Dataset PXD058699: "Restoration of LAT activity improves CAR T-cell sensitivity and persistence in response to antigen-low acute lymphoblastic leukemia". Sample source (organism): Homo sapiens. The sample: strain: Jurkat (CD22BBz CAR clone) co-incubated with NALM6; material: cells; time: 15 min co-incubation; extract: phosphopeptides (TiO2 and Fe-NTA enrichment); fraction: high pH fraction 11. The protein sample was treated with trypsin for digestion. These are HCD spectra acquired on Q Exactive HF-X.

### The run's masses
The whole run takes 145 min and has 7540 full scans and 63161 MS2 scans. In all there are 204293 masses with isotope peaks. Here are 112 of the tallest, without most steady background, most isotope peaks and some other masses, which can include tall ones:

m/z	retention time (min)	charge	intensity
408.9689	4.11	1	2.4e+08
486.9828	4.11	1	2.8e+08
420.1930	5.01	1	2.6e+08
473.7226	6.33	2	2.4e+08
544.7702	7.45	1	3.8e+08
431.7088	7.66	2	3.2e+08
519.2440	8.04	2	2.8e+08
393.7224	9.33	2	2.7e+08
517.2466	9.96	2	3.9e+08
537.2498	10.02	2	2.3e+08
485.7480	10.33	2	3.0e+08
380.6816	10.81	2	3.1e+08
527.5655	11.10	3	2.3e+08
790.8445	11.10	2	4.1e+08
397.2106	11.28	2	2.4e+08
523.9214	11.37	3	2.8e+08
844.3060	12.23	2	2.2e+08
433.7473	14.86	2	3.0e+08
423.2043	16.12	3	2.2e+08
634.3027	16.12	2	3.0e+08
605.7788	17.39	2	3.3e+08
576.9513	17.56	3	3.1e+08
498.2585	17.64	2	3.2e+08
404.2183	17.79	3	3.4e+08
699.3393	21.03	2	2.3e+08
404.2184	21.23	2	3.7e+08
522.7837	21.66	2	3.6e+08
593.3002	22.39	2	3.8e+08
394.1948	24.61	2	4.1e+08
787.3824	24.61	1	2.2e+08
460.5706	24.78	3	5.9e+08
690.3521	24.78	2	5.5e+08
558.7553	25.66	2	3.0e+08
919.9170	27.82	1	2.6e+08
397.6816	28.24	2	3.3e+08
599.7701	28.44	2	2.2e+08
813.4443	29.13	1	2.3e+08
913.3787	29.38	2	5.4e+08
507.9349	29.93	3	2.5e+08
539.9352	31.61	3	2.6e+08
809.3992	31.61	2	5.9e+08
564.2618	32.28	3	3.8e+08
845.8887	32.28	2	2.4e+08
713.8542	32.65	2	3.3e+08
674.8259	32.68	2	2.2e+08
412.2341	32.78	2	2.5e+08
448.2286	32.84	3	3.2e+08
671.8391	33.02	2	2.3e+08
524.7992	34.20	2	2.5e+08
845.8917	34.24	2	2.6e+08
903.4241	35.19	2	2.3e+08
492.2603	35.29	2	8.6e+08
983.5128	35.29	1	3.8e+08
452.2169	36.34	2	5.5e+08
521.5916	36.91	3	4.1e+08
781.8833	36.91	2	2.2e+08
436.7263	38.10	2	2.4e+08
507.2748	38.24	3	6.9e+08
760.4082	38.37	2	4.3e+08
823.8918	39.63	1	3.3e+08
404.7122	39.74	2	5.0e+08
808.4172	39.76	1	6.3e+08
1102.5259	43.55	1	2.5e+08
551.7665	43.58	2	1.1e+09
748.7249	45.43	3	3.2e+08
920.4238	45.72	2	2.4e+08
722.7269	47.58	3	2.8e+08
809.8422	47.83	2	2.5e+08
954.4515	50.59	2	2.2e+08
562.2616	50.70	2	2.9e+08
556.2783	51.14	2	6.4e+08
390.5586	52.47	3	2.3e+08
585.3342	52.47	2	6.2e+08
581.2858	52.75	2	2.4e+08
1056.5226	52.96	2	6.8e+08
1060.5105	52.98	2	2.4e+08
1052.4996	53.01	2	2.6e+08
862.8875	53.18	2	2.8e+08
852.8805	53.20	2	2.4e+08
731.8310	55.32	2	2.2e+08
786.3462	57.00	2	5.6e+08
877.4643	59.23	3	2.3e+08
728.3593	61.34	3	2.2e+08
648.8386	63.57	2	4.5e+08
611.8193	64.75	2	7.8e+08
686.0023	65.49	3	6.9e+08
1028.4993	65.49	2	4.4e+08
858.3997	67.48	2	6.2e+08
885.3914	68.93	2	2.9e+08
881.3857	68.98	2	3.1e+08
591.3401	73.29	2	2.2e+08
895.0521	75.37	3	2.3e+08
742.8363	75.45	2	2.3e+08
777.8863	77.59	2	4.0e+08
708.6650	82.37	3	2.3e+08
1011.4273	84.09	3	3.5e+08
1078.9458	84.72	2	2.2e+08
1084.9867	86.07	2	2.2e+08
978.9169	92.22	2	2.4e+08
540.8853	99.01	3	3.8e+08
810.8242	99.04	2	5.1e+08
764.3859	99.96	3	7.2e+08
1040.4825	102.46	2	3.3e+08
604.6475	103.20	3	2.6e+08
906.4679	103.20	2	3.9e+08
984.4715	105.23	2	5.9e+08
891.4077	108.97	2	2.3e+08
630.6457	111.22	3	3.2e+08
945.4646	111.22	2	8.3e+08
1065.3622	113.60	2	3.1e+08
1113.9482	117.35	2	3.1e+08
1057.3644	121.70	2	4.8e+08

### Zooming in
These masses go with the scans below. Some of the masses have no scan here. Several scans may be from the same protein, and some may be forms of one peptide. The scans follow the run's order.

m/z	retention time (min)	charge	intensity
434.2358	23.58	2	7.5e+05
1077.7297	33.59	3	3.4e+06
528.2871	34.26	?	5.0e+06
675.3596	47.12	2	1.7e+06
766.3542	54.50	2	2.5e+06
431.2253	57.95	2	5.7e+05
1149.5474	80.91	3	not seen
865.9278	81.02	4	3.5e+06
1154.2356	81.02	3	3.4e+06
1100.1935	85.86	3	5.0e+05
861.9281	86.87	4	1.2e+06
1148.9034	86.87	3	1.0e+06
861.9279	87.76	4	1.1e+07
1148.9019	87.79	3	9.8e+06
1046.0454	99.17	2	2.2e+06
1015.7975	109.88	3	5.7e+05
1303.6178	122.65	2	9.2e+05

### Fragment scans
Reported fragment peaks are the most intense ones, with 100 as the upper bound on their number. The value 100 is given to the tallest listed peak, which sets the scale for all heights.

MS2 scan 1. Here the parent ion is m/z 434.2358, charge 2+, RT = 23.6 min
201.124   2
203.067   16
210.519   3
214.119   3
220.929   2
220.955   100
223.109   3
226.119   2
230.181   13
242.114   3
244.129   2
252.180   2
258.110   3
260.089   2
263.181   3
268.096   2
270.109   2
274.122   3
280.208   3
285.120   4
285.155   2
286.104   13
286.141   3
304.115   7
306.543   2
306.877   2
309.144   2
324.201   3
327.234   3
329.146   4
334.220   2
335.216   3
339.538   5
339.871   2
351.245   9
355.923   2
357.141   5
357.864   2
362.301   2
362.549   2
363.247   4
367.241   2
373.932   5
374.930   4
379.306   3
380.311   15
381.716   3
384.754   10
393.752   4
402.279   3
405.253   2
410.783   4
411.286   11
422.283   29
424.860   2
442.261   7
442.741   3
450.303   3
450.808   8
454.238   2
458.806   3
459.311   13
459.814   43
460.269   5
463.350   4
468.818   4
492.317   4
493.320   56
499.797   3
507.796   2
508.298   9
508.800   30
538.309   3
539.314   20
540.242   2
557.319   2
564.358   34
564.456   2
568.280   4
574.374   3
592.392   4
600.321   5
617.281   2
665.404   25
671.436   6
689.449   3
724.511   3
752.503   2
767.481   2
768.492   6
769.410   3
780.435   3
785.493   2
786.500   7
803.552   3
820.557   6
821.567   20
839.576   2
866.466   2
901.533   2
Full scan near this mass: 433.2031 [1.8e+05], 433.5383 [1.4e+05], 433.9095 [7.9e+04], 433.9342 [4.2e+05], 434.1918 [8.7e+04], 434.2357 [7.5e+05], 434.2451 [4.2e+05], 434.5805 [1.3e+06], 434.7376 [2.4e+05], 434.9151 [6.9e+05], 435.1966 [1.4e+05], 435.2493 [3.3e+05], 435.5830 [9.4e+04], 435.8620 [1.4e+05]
Proposed sequence: SDTAAAAVR(+6)
ID confidence: 0.99
From: Ubiquitin-like modifier-activating enzyme 1 (UBA1, P22314)
Assigned peaks: 203.067: b2; 214.119: internal-AAA; 226.119: internal-TAA-18; 244.129: internal-TAA; 263.181: y2-17; 280.208: y2; 285.155: internal-AAAA; 286.104: b3-18; 304.115: b3; 324.201: y7-18^2; 334.220: y3-17; 351.245: y3; 357.141: b4-18; 381.716: y8-18^2; 405.253: y4-17; 422.283: y4; 493.320: y5; 564.358: y6; 665.404: y7; 780.435: y8

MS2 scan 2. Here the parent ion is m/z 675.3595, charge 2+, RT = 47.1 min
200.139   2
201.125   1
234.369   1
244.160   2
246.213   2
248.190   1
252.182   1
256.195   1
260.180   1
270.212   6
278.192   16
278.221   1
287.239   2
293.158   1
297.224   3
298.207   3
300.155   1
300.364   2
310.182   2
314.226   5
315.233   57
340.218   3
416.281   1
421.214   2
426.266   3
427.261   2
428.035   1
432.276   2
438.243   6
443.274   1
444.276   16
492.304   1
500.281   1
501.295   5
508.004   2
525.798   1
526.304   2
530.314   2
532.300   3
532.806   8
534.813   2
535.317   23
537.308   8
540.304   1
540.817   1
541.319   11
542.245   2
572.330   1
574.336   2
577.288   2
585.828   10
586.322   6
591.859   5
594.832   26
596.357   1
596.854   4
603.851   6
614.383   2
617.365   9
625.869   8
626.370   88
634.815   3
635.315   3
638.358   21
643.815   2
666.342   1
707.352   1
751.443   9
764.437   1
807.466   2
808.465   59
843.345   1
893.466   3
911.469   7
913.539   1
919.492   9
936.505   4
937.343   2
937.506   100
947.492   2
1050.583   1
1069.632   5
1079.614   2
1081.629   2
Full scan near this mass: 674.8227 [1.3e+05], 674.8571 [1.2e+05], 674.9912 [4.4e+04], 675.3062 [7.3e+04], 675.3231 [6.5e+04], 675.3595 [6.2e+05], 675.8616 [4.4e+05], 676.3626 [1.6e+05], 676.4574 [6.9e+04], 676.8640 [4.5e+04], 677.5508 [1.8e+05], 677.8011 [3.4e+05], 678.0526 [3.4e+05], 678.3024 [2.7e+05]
Proposed sequence: S(ph)LK(+4)EGLTVQER(+6)
ID confidence: 0.99
From: Isoform 2 of Myosin phosphatase Rho-interacting protein (MPRIP, Q6WCQ1-2)
Assigned peaks: 201.125: internal-TV; 246.213: internal-LK(+4); 293.158: y2-17; 300.155: internal-EGL; 310.182: y2; 315.233: b3-98; 421.214: y3-17; 432.276: internal-LK(+4)EG; 438.243: y3; 444.276: b4-98; 501.295: b5-98; 535.317: y9^2; 537.308: y4; 591.859: y10^2; 614.383: b6-98; 626.370: precursor-98^2; 638.358: y5; 751.443: y6; 808.465: y7; 919.492: y8-18; 937.506: y8; 1069.632: y9

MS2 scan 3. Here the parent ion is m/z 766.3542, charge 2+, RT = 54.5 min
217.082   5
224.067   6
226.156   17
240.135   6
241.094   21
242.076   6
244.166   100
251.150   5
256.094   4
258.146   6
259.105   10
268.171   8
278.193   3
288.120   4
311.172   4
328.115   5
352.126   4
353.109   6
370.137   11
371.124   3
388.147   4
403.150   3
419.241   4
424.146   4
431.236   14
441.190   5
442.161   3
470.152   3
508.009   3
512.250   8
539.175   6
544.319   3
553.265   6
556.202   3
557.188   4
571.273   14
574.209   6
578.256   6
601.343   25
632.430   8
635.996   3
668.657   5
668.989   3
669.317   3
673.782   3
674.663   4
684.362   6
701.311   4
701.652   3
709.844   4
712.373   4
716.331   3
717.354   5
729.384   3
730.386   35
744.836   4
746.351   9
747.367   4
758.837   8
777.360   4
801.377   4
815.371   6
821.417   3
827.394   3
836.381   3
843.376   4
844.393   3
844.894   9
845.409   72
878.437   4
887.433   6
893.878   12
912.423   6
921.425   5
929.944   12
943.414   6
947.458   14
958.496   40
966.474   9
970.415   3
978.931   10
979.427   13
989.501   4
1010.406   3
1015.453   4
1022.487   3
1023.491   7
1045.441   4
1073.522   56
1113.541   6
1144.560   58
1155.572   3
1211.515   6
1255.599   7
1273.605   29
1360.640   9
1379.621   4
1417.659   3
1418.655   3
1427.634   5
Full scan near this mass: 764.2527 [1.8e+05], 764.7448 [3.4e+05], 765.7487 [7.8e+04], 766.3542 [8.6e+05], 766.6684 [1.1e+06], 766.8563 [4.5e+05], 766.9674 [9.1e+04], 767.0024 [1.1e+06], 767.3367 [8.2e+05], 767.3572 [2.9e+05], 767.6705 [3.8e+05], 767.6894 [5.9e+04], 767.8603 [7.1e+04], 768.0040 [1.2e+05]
Proposed sequence: NGSEADIDEGLYSR(+6)
ID confidence: 0.99
From: Ubiquitin-like modifier-activating enzyme 1 (UBA1, P22314)
Assigned peaks: 217.082: internal-SE; 241.094: b3-18; 242.076: b3-17; 259.105: b3; 268.171: y2; 288.120: internal-SEA; 370.137: b4-18; 371.124: b4-17; 388.147: b4; 403.150: internal-SEAD; 431.236: y3; 442.161: b5-17; 544.319: y4; 556.202: b6-18; 557.188: b6-17; 574.209: b6; 601.343: y5; 712.373: y6-18; 730.386: y6; 827.394: y7-18; 845.409: y7; 958.496: y8; 1073.522: y9; 1144.560: y10; 1255.599: y11-18; 1273.605: y11; 1360.640: y12; 1417.659: y13; 1418.655: y13 M+1

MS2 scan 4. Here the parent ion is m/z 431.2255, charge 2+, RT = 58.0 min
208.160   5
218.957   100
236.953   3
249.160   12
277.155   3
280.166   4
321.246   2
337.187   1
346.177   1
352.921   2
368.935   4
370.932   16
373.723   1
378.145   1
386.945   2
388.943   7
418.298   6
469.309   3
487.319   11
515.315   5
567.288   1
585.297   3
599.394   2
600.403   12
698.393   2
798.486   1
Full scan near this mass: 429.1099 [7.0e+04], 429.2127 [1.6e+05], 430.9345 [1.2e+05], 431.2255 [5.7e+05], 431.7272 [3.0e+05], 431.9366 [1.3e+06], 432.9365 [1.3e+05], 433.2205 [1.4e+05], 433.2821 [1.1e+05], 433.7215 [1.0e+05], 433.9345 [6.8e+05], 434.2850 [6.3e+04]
Proposed sequence: YLS(ph)PLGK(+4)
ID confidence: 0.99
From: ATPase family AAA domain-containing protein 5 (ATAD5, Q96QE3)
Assigned peaks: 208.160: y2; 249.160: a2; 277.155: b2; 321.246: y3; 346.177: b3-98; 378.145: internal-LS(ph)P; 418.298: y4; 487.319: y5-98; 567.288: y5-18; 585.297: y5; 600.403: y6-98

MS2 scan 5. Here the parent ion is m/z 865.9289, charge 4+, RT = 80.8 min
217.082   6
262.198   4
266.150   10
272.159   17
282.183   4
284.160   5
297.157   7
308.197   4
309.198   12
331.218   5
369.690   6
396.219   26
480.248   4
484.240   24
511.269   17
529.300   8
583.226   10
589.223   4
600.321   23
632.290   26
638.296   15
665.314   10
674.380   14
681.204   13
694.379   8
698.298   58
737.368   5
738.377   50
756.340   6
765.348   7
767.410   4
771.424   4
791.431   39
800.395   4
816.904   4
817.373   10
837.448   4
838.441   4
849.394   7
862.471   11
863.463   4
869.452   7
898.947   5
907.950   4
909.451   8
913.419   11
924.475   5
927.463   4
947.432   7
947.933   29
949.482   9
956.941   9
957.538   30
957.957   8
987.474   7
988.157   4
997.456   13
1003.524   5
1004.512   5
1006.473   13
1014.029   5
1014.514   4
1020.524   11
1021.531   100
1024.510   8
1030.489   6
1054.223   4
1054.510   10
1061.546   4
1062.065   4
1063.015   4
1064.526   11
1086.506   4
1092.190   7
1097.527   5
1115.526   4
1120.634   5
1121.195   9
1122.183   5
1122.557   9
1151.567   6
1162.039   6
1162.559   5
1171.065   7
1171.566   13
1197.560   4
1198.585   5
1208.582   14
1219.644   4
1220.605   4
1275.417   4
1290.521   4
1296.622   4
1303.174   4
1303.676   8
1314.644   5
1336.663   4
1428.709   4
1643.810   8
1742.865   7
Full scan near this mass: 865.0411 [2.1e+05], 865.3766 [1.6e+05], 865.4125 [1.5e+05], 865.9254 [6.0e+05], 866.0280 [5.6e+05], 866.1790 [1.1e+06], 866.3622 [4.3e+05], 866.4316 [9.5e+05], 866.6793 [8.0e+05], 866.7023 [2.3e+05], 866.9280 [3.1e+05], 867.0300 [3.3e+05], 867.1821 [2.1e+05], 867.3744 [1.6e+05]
Proposed sequence: R(+6)VS(ph)GPDPK(+4)PGSNC(cam)SPAQSVLSEVPSVPTNGM(ox)AK(+4)
ID confidence: 0.99
From: Ubiquitin-like modifier-activating enzyme 1 (UBA1, P22314)
Assigned peaks: 217.082: internal-SE; 262.198: b2; 266.150: internal-VPS-18; 284.160: internal-VPS; 297.157: internal-PAQ; 331.218: b3-98; 369.690: y7^2; 511.269: y10^2; 600.321: b6-98; 638.296: b18^3; 674.380: y7-64; 698.298: b6; 738.377: y7; 756.340: b14-18^2; 765.348: b14^2; 800.395: b16-98^2; 837.448: y8; 849.394: b16^2; 907.950: b18-98^2; 909.451: b8-18; 913.419: b17^2; 924.475: y9; 927.463: b8; 947.933: b18-18^2; 956.941: b18^2; 957.538: y10-64; 997.456: b19-18^2; 1003.524: y10-18; 1004.512: y10-17; 1006.473: b19^2; 1014.029: b20-98^2; 1021.531: y10; 1054.510: b20-17^2; 1063.015: b20^2; 1064.526: b10-17; 1097.527: b21-18^2; 1151.567: b11-17; 1162.039: b22-18^2; 1171.065: b22^2; 1171.566: b22^2 M+1; 1336.663: y13

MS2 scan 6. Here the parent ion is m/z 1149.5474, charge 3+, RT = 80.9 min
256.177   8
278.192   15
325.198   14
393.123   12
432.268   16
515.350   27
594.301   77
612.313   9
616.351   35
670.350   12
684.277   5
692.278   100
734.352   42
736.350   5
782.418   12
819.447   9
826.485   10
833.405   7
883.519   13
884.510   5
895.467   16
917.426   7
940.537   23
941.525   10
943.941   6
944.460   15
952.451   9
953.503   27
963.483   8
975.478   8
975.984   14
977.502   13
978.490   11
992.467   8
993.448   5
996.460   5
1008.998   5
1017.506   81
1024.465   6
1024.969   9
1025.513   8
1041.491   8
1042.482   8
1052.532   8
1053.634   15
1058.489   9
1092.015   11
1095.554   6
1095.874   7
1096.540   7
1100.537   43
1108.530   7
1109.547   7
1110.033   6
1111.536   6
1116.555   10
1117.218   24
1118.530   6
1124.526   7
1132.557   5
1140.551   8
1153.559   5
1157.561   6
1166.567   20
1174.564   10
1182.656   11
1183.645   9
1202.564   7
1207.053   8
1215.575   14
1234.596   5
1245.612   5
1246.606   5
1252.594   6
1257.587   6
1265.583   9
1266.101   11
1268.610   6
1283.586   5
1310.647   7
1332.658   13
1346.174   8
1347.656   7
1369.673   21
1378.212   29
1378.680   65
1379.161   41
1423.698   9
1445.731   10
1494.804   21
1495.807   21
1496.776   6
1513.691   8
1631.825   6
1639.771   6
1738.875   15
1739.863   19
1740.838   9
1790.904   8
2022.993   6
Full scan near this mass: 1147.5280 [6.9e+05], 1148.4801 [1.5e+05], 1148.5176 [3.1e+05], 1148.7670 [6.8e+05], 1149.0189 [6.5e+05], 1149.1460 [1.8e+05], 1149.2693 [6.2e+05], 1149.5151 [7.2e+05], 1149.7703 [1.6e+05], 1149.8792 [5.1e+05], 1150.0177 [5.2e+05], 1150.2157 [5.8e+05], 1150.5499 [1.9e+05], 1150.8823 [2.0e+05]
Proposed sequence: RVS(ph)GPDPKPGSNC(cam)SPAQSVLSEVPSVPTNGM(ox)AK
ID confidence: 0.90
From: Ubiquitin-like modifier-activating enzyme 1 (UBA1, P22314)
Assigned peaks: 256.177: b2; 325.198: b3-98; 594.301: b6-98; 670.350: y7-64; 692.278: b6; 734.352: y7; 819.447: b8-98; 833.405: y8; 917.426: b8; 952.451: b19-98^2; 953.503: y10-64; 996.460: b9-18; 1008.998: b20-98^2; 1017.506: y10; 1052.532: b21-98^2; 1116.555: y11; 1166.567: b23-98^2; 1207.053: b23-17^2; 1215.575: b23^2; 1245.612: y12; 1246.606: y12 M+1; 1265.583: y25^2; 1332.658: y13; 1369.673: y27-17^2; 1445.731: y14; 1631.825: y16

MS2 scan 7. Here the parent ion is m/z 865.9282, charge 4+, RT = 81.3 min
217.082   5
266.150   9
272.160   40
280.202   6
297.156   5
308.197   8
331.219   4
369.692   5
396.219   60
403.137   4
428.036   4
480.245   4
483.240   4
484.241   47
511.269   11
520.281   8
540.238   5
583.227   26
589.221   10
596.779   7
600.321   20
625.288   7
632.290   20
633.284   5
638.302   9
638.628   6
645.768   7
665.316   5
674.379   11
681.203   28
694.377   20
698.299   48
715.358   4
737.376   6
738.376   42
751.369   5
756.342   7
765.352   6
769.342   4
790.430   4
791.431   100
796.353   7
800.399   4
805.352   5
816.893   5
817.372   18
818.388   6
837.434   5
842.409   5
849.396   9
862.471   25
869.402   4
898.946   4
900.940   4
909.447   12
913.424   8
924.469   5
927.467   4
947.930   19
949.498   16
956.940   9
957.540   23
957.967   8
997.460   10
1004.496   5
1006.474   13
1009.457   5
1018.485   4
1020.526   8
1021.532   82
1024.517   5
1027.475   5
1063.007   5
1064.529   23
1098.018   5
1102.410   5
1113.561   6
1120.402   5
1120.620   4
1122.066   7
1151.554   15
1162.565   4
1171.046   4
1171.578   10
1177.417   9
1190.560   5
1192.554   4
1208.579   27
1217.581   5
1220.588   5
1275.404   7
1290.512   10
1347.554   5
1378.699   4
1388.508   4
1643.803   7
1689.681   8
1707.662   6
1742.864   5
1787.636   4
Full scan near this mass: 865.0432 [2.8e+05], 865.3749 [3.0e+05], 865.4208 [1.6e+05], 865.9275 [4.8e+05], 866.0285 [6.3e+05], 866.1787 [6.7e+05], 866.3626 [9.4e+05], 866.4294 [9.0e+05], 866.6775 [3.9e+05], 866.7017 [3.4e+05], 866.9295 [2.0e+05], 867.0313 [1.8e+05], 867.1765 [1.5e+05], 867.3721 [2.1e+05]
The same precursor as scan 5 and at about the same time. The peaks in common include that scan's b20^2, b22^2, y7, y7^2, y8, y9, y10 and y10^2.
Proposed sequence: R(+6)VS(ph)GPDPK(+4)PGSNC(cam)SPAQSVLSEVPSVPTNGM(ox)AK(+4)
ID confidence: 0.99
From: Ubiquitin-like modifier-activating enzyme 1 (UBA1, P22314)
Assigned peaks: 297.156: internal-PAQ; 331.219: b3-98; 369.692: y7^2; 511.269: y10^2; 600.321: b6-98; 638.302: b18^3; 674.379: y7-64; 698.299: b6; 738.376: y7; 756.342: b14-18^2; 765.352: b14^2; 800.399: b16-98^2; 805.352: b15-17^2; 837.434: y8; 849.396: b16^2; 909.447: b8-18; 913.424: b17^2; 924.469: y9; 927.467: b8; 947.930: b18-18^2; 956.940: b18^2; 997.460: b19-18^2; 1004.496: y10-17; 1006.474: b19^2; 1021.532: y10; 1024.517: b9; 1063.007: b20^2; 1064.529: b10-17; 1098.018: b21-17^2; 1122.066: b22-98^2; 1151.554: b11-17; 1171.046: b22^2; 1171.578: b23-98^2; 1190.560: y23^2; 1220.588: b23^2

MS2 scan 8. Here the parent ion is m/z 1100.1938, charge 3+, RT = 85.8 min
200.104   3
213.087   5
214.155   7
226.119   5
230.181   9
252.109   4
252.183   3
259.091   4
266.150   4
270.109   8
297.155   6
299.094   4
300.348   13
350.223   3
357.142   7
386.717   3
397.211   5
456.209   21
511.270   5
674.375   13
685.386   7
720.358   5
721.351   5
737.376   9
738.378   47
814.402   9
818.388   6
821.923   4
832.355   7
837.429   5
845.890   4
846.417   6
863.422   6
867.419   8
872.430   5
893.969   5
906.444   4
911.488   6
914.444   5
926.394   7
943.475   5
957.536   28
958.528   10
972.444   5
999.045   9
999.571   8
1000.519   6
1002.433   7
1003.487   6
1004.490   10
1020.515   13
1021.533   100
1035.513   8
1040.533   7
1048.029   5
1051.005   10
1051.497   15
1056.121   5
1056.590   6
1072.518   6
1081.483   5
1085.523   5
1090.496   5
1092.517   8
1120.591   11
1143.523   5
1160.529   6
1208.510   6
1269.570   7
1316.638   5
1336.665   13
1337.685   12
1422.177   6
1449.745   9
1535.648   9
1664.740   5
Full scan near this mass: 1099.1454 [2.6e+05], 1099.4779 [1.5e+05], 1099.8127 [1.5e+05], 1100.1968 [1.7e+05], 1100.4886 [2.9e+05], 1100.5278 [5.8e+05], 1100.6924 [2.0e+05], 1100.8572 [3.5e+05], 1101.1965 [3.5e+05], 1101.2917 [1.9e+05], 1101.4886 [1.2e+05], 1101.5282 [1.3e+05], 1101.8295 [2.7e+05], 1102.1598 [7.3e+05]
Compared with scan 7, the neutral mass is about 162.12 Da lighter. Shared peaks include that scan's y7, y8, y10 and y10^2. Moved by the same mass, divided by the ion's charge: scan 7's b17^2 to 832.355 (b16^2 here).
Proposed sequence: VSGPDPK(+4)PGSNC(cam)S(ph)PAQSVLSEVPSVPTNGM(ox)AK(+4)
ID confidence: 0.85
From: Ubiquitin-like modifier-activating enzyme 1 (UBA1, P22314)
Assigned peaks: 200.104: internal-AQ; 213.087: internal-PD; 226.119: b3-18; 230.181: internal-PK(+4); 270.109: internal-GPD; 297.155: internal-PAQ; 357.142: internal-SGPD; 456.209: b5; 511.270: y10^2; 674.375: y7-64; 685.386: b7; 720.358: y7-18; 721.351: y7-17; 738.378: y7; 832.355: b16^2; 837.429: y8; 957.536: y10-64; 1004.490: y10-17; 1021.533: y10; 1040.533: b11; 1081.483: b21-17^2; 1120.591: y11; 1269.570: b13-98; 1336.665: y13; 1422.177: y27^2; 1449.745: y14; 1535.648: b15

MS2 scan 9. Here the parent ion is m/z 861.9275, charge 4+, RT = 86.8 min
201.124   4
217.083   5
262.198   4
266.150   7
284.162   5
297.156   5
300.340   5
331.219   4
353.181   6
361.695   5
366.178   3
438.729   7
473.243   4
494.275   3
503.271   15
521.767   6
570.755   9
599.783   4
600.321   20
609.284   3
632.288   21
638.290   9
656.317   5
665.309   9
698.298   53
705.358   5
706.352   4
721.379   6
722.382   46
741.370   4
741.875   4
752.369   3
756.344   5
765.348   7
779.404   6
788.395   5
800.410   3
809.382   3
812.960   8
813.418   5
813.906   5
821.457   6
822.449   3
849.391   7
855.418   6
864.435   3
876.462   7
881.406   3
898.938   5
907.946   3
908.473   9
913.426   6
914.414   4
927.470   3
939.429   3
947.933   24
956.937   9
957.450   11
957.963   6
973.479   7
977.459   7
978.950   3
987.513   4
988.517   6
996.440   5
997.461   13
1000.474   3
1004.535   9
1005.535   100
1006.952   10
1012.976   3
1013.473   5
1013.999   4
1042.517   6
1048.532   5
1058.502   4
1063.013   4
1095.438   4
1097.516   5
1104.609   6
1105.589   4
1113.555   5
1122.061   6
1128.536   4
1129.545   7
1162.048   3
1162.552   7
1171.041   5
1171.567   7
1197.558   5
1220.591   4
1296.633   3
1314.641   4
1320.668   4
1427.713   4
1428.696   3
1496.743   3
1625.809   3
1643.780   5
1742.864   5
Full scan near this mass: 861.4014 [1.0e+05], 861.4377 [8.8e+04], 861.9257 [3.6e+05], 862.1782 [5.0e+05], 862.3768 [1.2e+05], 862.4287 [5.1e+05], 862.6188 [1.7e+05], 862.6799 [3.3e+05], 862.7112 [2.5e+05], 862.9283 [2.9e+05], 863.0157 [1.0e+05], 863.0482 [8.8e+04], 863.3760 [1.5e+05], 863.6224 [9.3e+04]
Compared with scan 7, this peptide measures about 16.00 Da lighter. Recurring here: that scan's b14^2, b16^2, b17^2, b18^2, b18^3, b20^2, b22^2 and b23^2. Moved by the same mass, divided by the ion's charge: that scan's y7 to 722.382, y7^2 to 361.695, y9 to 908.473, y10 to 1005.535, y10^2 to 503.271.
Proposed sequence: R(+6)VS(ph)GPDPK(+4)PGSNC(cam)SPAQSVLSEVPSVPTNGMAK(+4)
ID confidence: 0.90
From: Ubiquitin-like modifier-activating enzyme 1 (UBA1, P22314)
Assigned peaks: 201.124: internal-LS; 217.083: internal-SE; 262.198: b2; 266.150: internal-VPS-18; 284.162: internal-VPS; 297.156: internal-PAQ; 331.219: b3-98; 353.181: y7-17^2; 361.695: y7^2; 503.271: y10^2; 600.321: b6-98; 609.284: b17^3; 638.290: b18^3; 698.298: b6; 705.358: y7-17; 722.382: y7; 756.344: b14-18^2; 765.348: b14^2; 800.410: b16-98^2; 821.457: y8; 849.391: b16^2; 864.435: b17-98^2; 907.946: b18-98^2; 908.473: y9; 913.426: b17^2; 927.470: b8; 947.933: b18-18^2; 956.937: b18^2; 987.513: y10-18; 988.517: y10-17; 997.461: b19-18^2; 1005.535: y10; 1063.013: b20^2; 1097.516: b21-18^2; 1104.609: y11; 1122.061: b22-98^2; 1162.048: b22-18^2; 1162.552: b22-17^2; 1171.041: b22^2; 1220.591: b23^2; 1320.668: y13

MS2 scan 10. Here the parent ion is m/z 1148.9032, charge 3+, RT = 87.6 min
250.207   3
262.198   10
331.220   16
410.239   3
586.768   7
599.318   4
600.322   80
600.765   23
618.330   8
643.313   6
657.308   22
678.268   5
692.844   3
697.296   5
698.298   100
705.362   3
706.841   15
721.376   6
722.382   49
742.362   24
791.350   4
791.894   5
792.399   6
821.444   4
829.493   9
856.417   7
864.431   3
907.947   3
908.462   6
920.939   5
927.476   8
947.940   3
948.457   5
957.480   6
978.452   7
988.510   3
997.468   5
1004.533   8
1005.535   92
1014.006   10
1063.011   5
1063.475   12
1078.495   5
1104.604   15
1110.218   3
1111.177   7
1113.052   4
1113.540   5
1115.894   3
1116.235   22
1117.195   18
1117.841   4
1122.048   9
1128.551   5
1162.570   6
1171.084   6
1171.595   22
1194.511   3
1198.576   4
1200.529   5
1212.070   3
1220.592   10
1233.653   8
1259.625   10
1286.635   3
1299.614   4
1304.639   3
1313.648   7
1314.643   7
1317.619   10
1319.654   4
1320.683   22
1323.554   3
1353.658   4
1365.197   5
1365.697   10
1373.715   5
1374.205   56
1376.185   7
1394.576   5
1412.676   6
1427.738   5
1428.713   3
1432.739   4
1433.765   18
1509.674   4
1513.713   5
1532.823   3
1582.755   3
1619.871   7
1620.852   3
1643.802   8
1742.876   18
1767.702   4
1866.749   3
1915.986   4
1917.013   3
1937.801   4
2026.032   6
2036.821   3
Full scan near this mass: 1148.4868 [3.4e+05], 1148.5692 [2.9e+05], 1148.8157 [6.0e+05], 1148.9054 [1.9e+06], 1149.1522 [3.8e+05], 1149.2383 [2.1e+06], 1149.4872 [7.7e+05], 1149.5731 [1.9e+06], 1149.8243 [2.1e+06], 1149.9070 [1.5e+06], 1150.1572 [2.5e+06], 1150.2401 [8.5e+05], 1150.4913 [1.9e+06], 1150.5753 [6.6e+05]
The same neutral mass as scan 9, at another charge. Recurring here: scan 9's b8, b20^2, b23^2, y7, y8, y10, y11 and y13.
Proposed sequence: R(+6)VS(ph)GPDPK(+4)PGSNC(cam)SPAQSVLSEVPSVPTNGMAK(+4)
ID confidence: 0.90
From: Ubiquitin-like modifier-activating enzyme 1 (UBA1, P22314)
Assigned peaks: 262.198: b2; 331.220: b3-98; 410.239: y4; 600.322: b6-98; 698.298: b6; 705.362: y7-17; 722.382: y7; 821.444: y8; 829.493: b8-98; 864.431: b17-98^2; 907.947: b18-98^2; 927.476: b8; 947.940: b18-18^2; 957.480: b19-98^2; 988.510: y10-17; 997.468: b19-18^2; 1005.535: y10; 1063.011: b20^2; 1104.604: y11; 1116.235: precursor-98^3; 1122.048: b22-98^2; 1171.595: b23-98^2; 1212.070: b23-17^2; 1220.592: b23^2; 1233.653: y12; 1259.625: y25^2; 1320.683: y13; 1353.658: b26-17^2; 1365.197: y27-18^2; 1365.697: y27-17^2; 1374.205: y27^2; 1433.765: y14; 1532.823: y15; 1619.871: y16; 1915.986: y19

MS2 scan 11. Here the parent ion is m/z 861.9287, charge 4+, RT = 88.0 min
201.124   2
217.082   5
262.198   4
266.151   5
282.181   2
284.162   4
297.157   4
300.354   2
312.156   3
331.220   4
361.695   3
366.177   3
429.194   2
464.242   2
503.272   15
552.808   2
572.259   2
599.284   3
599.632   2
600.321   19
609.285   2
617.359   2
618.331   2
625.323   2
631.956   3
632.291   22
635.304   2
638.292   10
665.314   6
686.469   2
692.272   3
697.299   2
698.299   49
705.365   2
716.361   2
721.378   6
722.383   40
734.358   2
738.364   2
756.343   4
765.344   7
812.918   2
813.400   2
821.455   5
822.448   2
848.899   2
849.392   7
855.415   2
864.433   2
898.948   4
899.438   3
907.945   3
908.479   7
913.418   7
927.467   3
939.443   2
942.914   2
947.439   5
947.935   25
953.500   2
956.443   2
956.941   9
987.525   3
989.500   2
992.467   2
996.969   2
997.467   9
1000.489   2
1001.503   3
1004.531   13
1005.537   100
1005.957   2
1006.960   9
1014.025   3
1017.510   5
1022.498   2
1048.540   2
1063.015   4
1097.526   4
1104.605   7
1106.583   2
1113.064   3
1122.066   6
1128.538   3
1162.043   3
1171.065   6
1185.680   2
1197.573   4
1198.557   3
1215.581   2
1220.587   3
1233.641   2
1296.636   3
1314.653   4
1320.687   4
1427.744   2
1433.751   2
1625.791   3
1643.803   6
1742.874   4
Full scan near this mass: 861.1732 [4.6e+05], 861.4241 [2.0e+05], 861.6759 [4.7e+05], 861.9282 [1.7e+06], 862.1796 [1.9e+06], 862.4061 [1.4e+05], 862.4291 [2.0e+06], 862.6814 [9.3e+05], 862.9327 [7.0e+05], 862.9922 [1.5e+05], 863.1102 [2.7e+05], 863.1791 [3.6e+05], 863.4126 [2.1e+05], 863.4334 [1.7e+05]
The same neutral mass as scan 10, in a different charge state and at about the same time. Recurring here: that scan's b23^2, y7, y8, y10, y11, y12, y13 and y14.
Proposed sequence: R(+6)VS(ph)GPDPK(+4)PGSNC(cam)SPAQSVLSEVPSVPTNGMAK(+4)
ID confidence: 0.98
From: Ubiquitin-like modifier-activating enzyme 1 (UBA1, P22314)
Assigned peaks: 201.124: internal-LS; 217.082: internal-SE; 262.198: b2; 266.151: internal-VPS-18; 284.162: internal-VPS; 297.157: internal-PAQ; 331.220: b3-98; 361.695: y7^2; 429.194: b3; 464.242: b8^2; 503.272: y10^2; 552.808: y11^2; 600.321: b6-98; 609.285: b17^3; 625.323: y6; 638.292: b18^3; 698.299: b6; 705.365: y7-17; 716.361: b14-98^2; 722.383: y7; 756.343: b14-18^2; 765.344: b14^2; 821.455: y8; 849.392: b16^2; 864.433: b17-98^2; 907.945: b18-98^2; 908.479: y9; 913.418: b17^2; 927.467: b8; 947.935: b18-18^2; 956.941: b18^2; 987.525: y10-18; 997.467: b19-18^2; 1005.537: y10; 1014.025: b20-98^2; 1063.015: b20^2; 1097.526: b21-18^2; 1104.605: y11; 1122.066: b22-98^2; 1162.043: b22-18^2; 1171.065: b22^2; 1220.587: b23^2; 1233.641: y12; 1320.687: y13; 1433.751: y14

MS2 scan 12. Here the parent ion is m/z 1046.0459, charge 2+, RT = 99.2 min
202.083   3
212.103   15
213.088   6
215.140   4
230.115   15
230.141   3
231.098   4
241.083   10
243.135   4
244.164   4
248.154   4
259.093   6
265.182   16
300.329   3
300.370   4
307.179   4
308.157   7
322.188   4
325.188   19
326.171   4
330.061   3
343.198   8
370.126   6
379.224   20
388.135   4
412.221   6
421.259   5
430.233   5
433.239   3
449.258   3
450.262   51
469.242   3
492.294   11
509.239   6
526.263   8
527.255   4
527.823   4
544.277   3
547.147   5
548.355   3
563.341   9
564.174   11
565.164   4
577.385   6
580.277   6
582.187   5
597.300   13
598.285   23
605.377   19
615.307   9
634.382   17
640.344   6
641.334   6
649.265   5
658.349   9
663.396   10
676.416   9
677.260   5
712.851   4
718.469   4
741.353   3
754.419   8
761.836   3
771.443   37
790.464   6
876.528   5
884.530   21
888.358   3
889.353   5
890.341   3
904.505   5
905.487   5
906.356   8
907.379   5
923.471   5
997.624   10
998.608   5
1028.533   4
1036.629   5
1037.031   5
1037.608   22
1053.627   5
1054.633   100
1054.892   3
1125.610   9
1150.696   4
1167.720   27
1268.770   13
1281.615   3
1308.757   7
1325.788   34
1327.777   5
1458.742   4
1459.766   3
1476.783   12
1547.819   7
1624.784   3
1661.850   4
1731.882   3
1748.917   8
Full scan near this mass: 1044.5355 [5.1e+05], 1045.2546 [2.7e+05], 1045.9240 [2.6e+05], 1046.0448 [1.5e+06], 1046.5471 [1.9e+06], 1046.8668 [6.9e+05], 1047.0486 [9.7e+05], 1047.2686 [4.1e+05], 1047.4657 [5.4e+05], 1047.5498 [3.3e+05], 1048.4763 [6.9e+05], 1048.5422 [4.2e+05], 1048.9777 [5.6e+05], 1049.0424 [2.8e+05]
Proposed sequence: unknown

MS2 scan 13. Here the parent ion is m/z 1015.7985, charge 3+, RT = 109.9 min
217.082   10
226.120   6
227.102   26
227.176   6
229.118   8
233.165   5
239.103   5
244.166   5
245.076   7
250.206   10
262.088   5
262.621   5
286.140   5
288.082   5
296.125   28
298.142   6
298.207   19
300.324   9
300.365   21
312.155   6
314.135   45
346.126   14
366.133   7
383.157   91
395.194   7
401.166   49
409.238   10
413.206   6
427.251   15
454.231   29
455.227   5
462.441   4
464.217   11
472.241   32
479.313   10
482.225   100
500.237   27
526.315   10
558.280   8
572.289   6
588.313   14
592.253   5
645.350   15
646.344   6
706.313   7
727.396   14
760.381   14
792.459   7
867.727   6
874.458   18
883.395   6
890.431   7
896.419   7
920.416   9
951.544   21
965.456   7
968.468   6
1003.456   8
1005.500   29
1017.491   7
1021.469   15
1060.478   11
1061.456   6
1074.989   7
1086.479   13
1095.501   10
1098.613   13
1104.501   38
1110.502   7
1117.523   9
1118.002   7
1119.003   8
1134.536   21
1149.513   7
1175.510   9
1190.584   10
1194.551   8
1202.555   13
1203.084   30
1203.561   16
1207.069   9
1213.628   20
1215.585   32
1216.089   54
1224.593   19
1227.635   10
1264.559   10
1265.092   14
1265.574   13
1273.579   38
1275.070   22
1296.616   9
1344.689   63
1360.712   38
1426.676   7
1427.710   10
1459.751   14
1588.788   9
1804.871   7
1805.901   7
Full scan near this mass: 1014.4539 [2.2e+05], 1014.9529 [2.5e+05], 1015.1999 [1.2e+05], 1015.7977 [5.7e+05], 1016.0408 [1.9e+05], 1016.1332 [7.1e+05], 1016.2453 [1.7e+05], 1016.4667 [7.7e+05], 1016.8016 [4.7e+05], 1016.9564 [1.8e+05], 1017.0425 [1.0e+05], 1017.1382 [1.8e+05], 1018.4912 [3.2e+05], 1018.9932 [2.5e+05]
Proposed sequence: SPESVPVDSNK(+4)DC(cam)TT(ph)PLEMFSNVEFK(+4)
ID confidence: 0.80
Alternatives: SPESVPVDSNK(+4)DC(cam)T(ph)TPLEMFSNVEFK(+4) (0.10); SPESVPVDS(ph)NK(+4)DC(cam)TTPLEMFSNVEFK(+4) (0.05)
The peaks do not settle the modification site.
From: ATPase family AAA domain-containing protein 5 (ATAD5, Q96QE3)
Assigned peaks, taking the likeliest candidate: 217.082: internal-ES; 227.102: internal-PE; 229.118: internal-VE; 262.088: internal-C(cam)T; 286.140: a3; 296.125: b3-18; 298.207: y2; 312.155: internal-PVD; 314.135: b3; 383.157: b4-18; 401.166: b4; 409.238: y3-18; 413.206: internal-PESV; 427.251: y3; 472.241: a5; 482.225: b5-18; 500.237: b5; 526.315: y4; 645.350: internal-PVDSNK(+4); 727.396: y6; 874.458: y7; 968.468: y16-98^2; 1005.500: y8; 1086.479: b19^2; 1117.523: y9-17; 1118.002: y18^2; 1134.536: y9; 1175.510: y19^2; 1224.593: y21-98^2; 1264.559: y21-18^2; 1273.579: y21^2; 1344.689: y11; 1427.710: y12-98

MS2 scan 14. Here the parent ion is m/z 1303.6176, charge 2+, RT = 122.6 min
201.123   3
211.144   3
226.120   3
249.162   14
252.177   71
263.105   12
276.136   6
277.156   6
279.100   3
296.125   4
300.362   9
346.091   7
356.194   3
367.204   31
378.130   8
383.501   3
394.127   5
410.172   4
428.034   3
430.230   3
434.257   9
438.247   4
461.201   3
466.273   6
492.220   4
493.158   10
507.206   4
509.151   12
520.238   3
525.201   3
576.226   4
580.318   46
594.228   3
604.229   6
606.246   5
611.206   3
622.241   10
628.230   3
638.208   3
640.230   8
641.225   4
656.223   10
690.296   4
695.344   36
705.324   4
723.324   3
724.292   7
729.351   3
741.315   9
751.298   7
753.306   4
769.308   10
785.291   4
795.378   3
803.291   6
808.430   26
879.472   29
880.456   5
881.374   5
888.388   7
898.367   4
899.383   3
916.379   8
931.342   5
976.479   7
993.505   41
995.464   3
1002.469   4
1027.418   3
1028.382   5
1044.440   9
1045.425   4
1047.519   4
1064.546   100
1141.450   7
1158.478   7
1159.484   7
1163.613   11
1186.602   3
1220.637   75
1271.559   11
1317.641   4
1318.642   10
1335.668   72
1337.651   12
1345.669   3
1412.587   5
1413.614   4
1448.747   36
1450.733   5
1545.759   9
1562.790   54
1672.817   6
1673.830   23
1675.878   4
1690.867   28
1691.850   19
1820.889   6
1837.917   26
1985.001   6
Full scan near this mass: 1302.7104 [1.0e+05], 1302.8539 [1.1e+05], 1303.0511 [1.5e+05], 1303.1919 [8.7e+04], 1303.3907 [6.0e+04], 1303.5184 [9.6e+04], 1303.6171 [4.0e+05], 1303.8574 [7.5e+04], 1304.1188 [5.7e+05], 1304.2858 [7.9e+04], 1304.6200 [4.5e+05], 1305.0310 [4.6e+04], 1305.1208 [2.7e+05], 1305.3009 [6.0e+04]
Proposed sequence: IYDDDFFQNLDGVANALDNVDAR(+6)
ID confidence: 0.99
From: Ubiquitin-like modifier-activating enzyme 1 (UBA1, P22314)
Assigned peaks: 249.162: a2; 252.177: y2; 263.105: internal-DF; 276.136: internal-FQ; 277.156: b2; 279.100: internal-YD; 346.091: internal-DDD; 356.194: internal-QNL; 367.204: y3; 378.130: internal-DDF; 394.127: internal-YDD; 410.172: internal-DFF; 466.273: y4; 493.158: internal-DDDF; 507.206: b4; 509.151: internal-YDDD; 525.201: internal-DDFF; 580.318: y5; 604.229: b5-18; 622.241: b5; 695.344: y6; 741.315: a6; 751.298: b6-18; 769.308: b6; 808.430: y7; 879.472: y8; 898.367: b7-18; 916.379: b7; 976.479: y9-17; 993.505: y9; 1027.418: b8-17; 1044.440: b8; 1047.519: y10-17; 1064.546: y10; 1141.450: b9-17; 1158.478: b9; 1159.484: b9 M+1; 1163.613: y11; 1220.637: y12; 1271.559: b10; 1317.641: y13-18; 1318.642: y13-17; 1335.668: y13; 1448.747: y14; 1545.759: y15-17; 1562.790: y15; 1673.830: y16-17; 1690.867: y16; 1820.889: y17-17; 1837.917: y17; 1985.001: y18

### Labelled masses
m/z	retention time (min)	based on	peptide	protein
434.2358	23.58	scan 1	SDTAAAAVR(+6)	UBA1
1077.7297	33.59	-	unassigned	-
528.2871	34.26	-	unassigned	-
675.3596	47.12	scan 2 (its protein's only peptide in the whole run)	S(ph)LK(+4)EGLTVQER(+6)	MPRIP (rests on one peptide)
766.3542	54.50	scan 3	NGSEADIDEGLYSR(+6)	UBA1
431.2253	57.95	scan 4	YLS(ph)PLGK(+4)	ATAD5
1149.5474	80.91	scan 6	RVS(ph)GPDPKPGSNC(cam)SPAQSVLSEVPSVPTNGM(ox)AK	UBA1
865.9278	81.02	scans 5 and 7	R(+6)VS(ph)GPDPK(+4)PGSNC(cam)SPAQSVLSEVPSVPTNGM(ox)AK(+4)	UBA1
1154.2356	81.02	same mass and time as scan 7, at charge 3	R(+6)VS(ph)GPDPK(+4)PGSNC(cam)SPAQSVLSEVPSVPTNGM(ox)AK(+4)	UBA1
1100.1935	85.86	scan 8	VSGPDPK(+4)PGSNC(cam)S(ph)PAQSVLSEVPSVPTNGM(ox)AK(+4)	UBA1
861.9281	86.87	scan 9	R(+6)VS(ph)GPDPK(+4)PGSNC(cam)SPAQSVLSEVPSVPTNGMAK(+4)	UBA1
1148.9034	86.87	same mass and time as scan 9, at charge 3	R(+6)VS(ph)GPDPK(+4)PGSNC(cam)SPAQSVLSEVPSVPTNGMAK(+4)	UBA1
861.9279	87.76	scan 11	R(+6)VS(ph)GPDPK(+4)PGSNC(cam)SPAQSVLSEVPSVPTNGMAK(+4)	UBA1
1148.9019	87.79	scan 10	R(+6)VS(ph)GPDPK(+4)PGSNC(cam)SPAQSVLSEVPSVPTNGMAK(+4)	UBA1
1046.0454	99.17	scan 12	unassigned	-
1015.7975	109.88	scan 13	SPESVPVDSNK(+4)DC(cam)TT(ph)PLEMFSNVEFK(+4) (site uncertain)	ATAD5
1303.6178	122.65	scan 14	IYDDDFFQNLDGVANALDNVDAR(+6)	UBA1

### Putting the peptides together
- Scans 1, 3, 5, 6, 7, 8, 9, 10, 11 and 14: 5 peptides of Ubiquitin-like modifier-activating enzyme 1 (UBA1, P22314). These scans cover residues 11-57, 529-537 and 559-581 of its 1058 residues.
- Scans 4 and 13: 2 peptides of ATPase family AAA domain-containing protein 5 (ATAD5, Q96QE3). These scans cover residues 42-48 and 86-111 of its 1844 residues.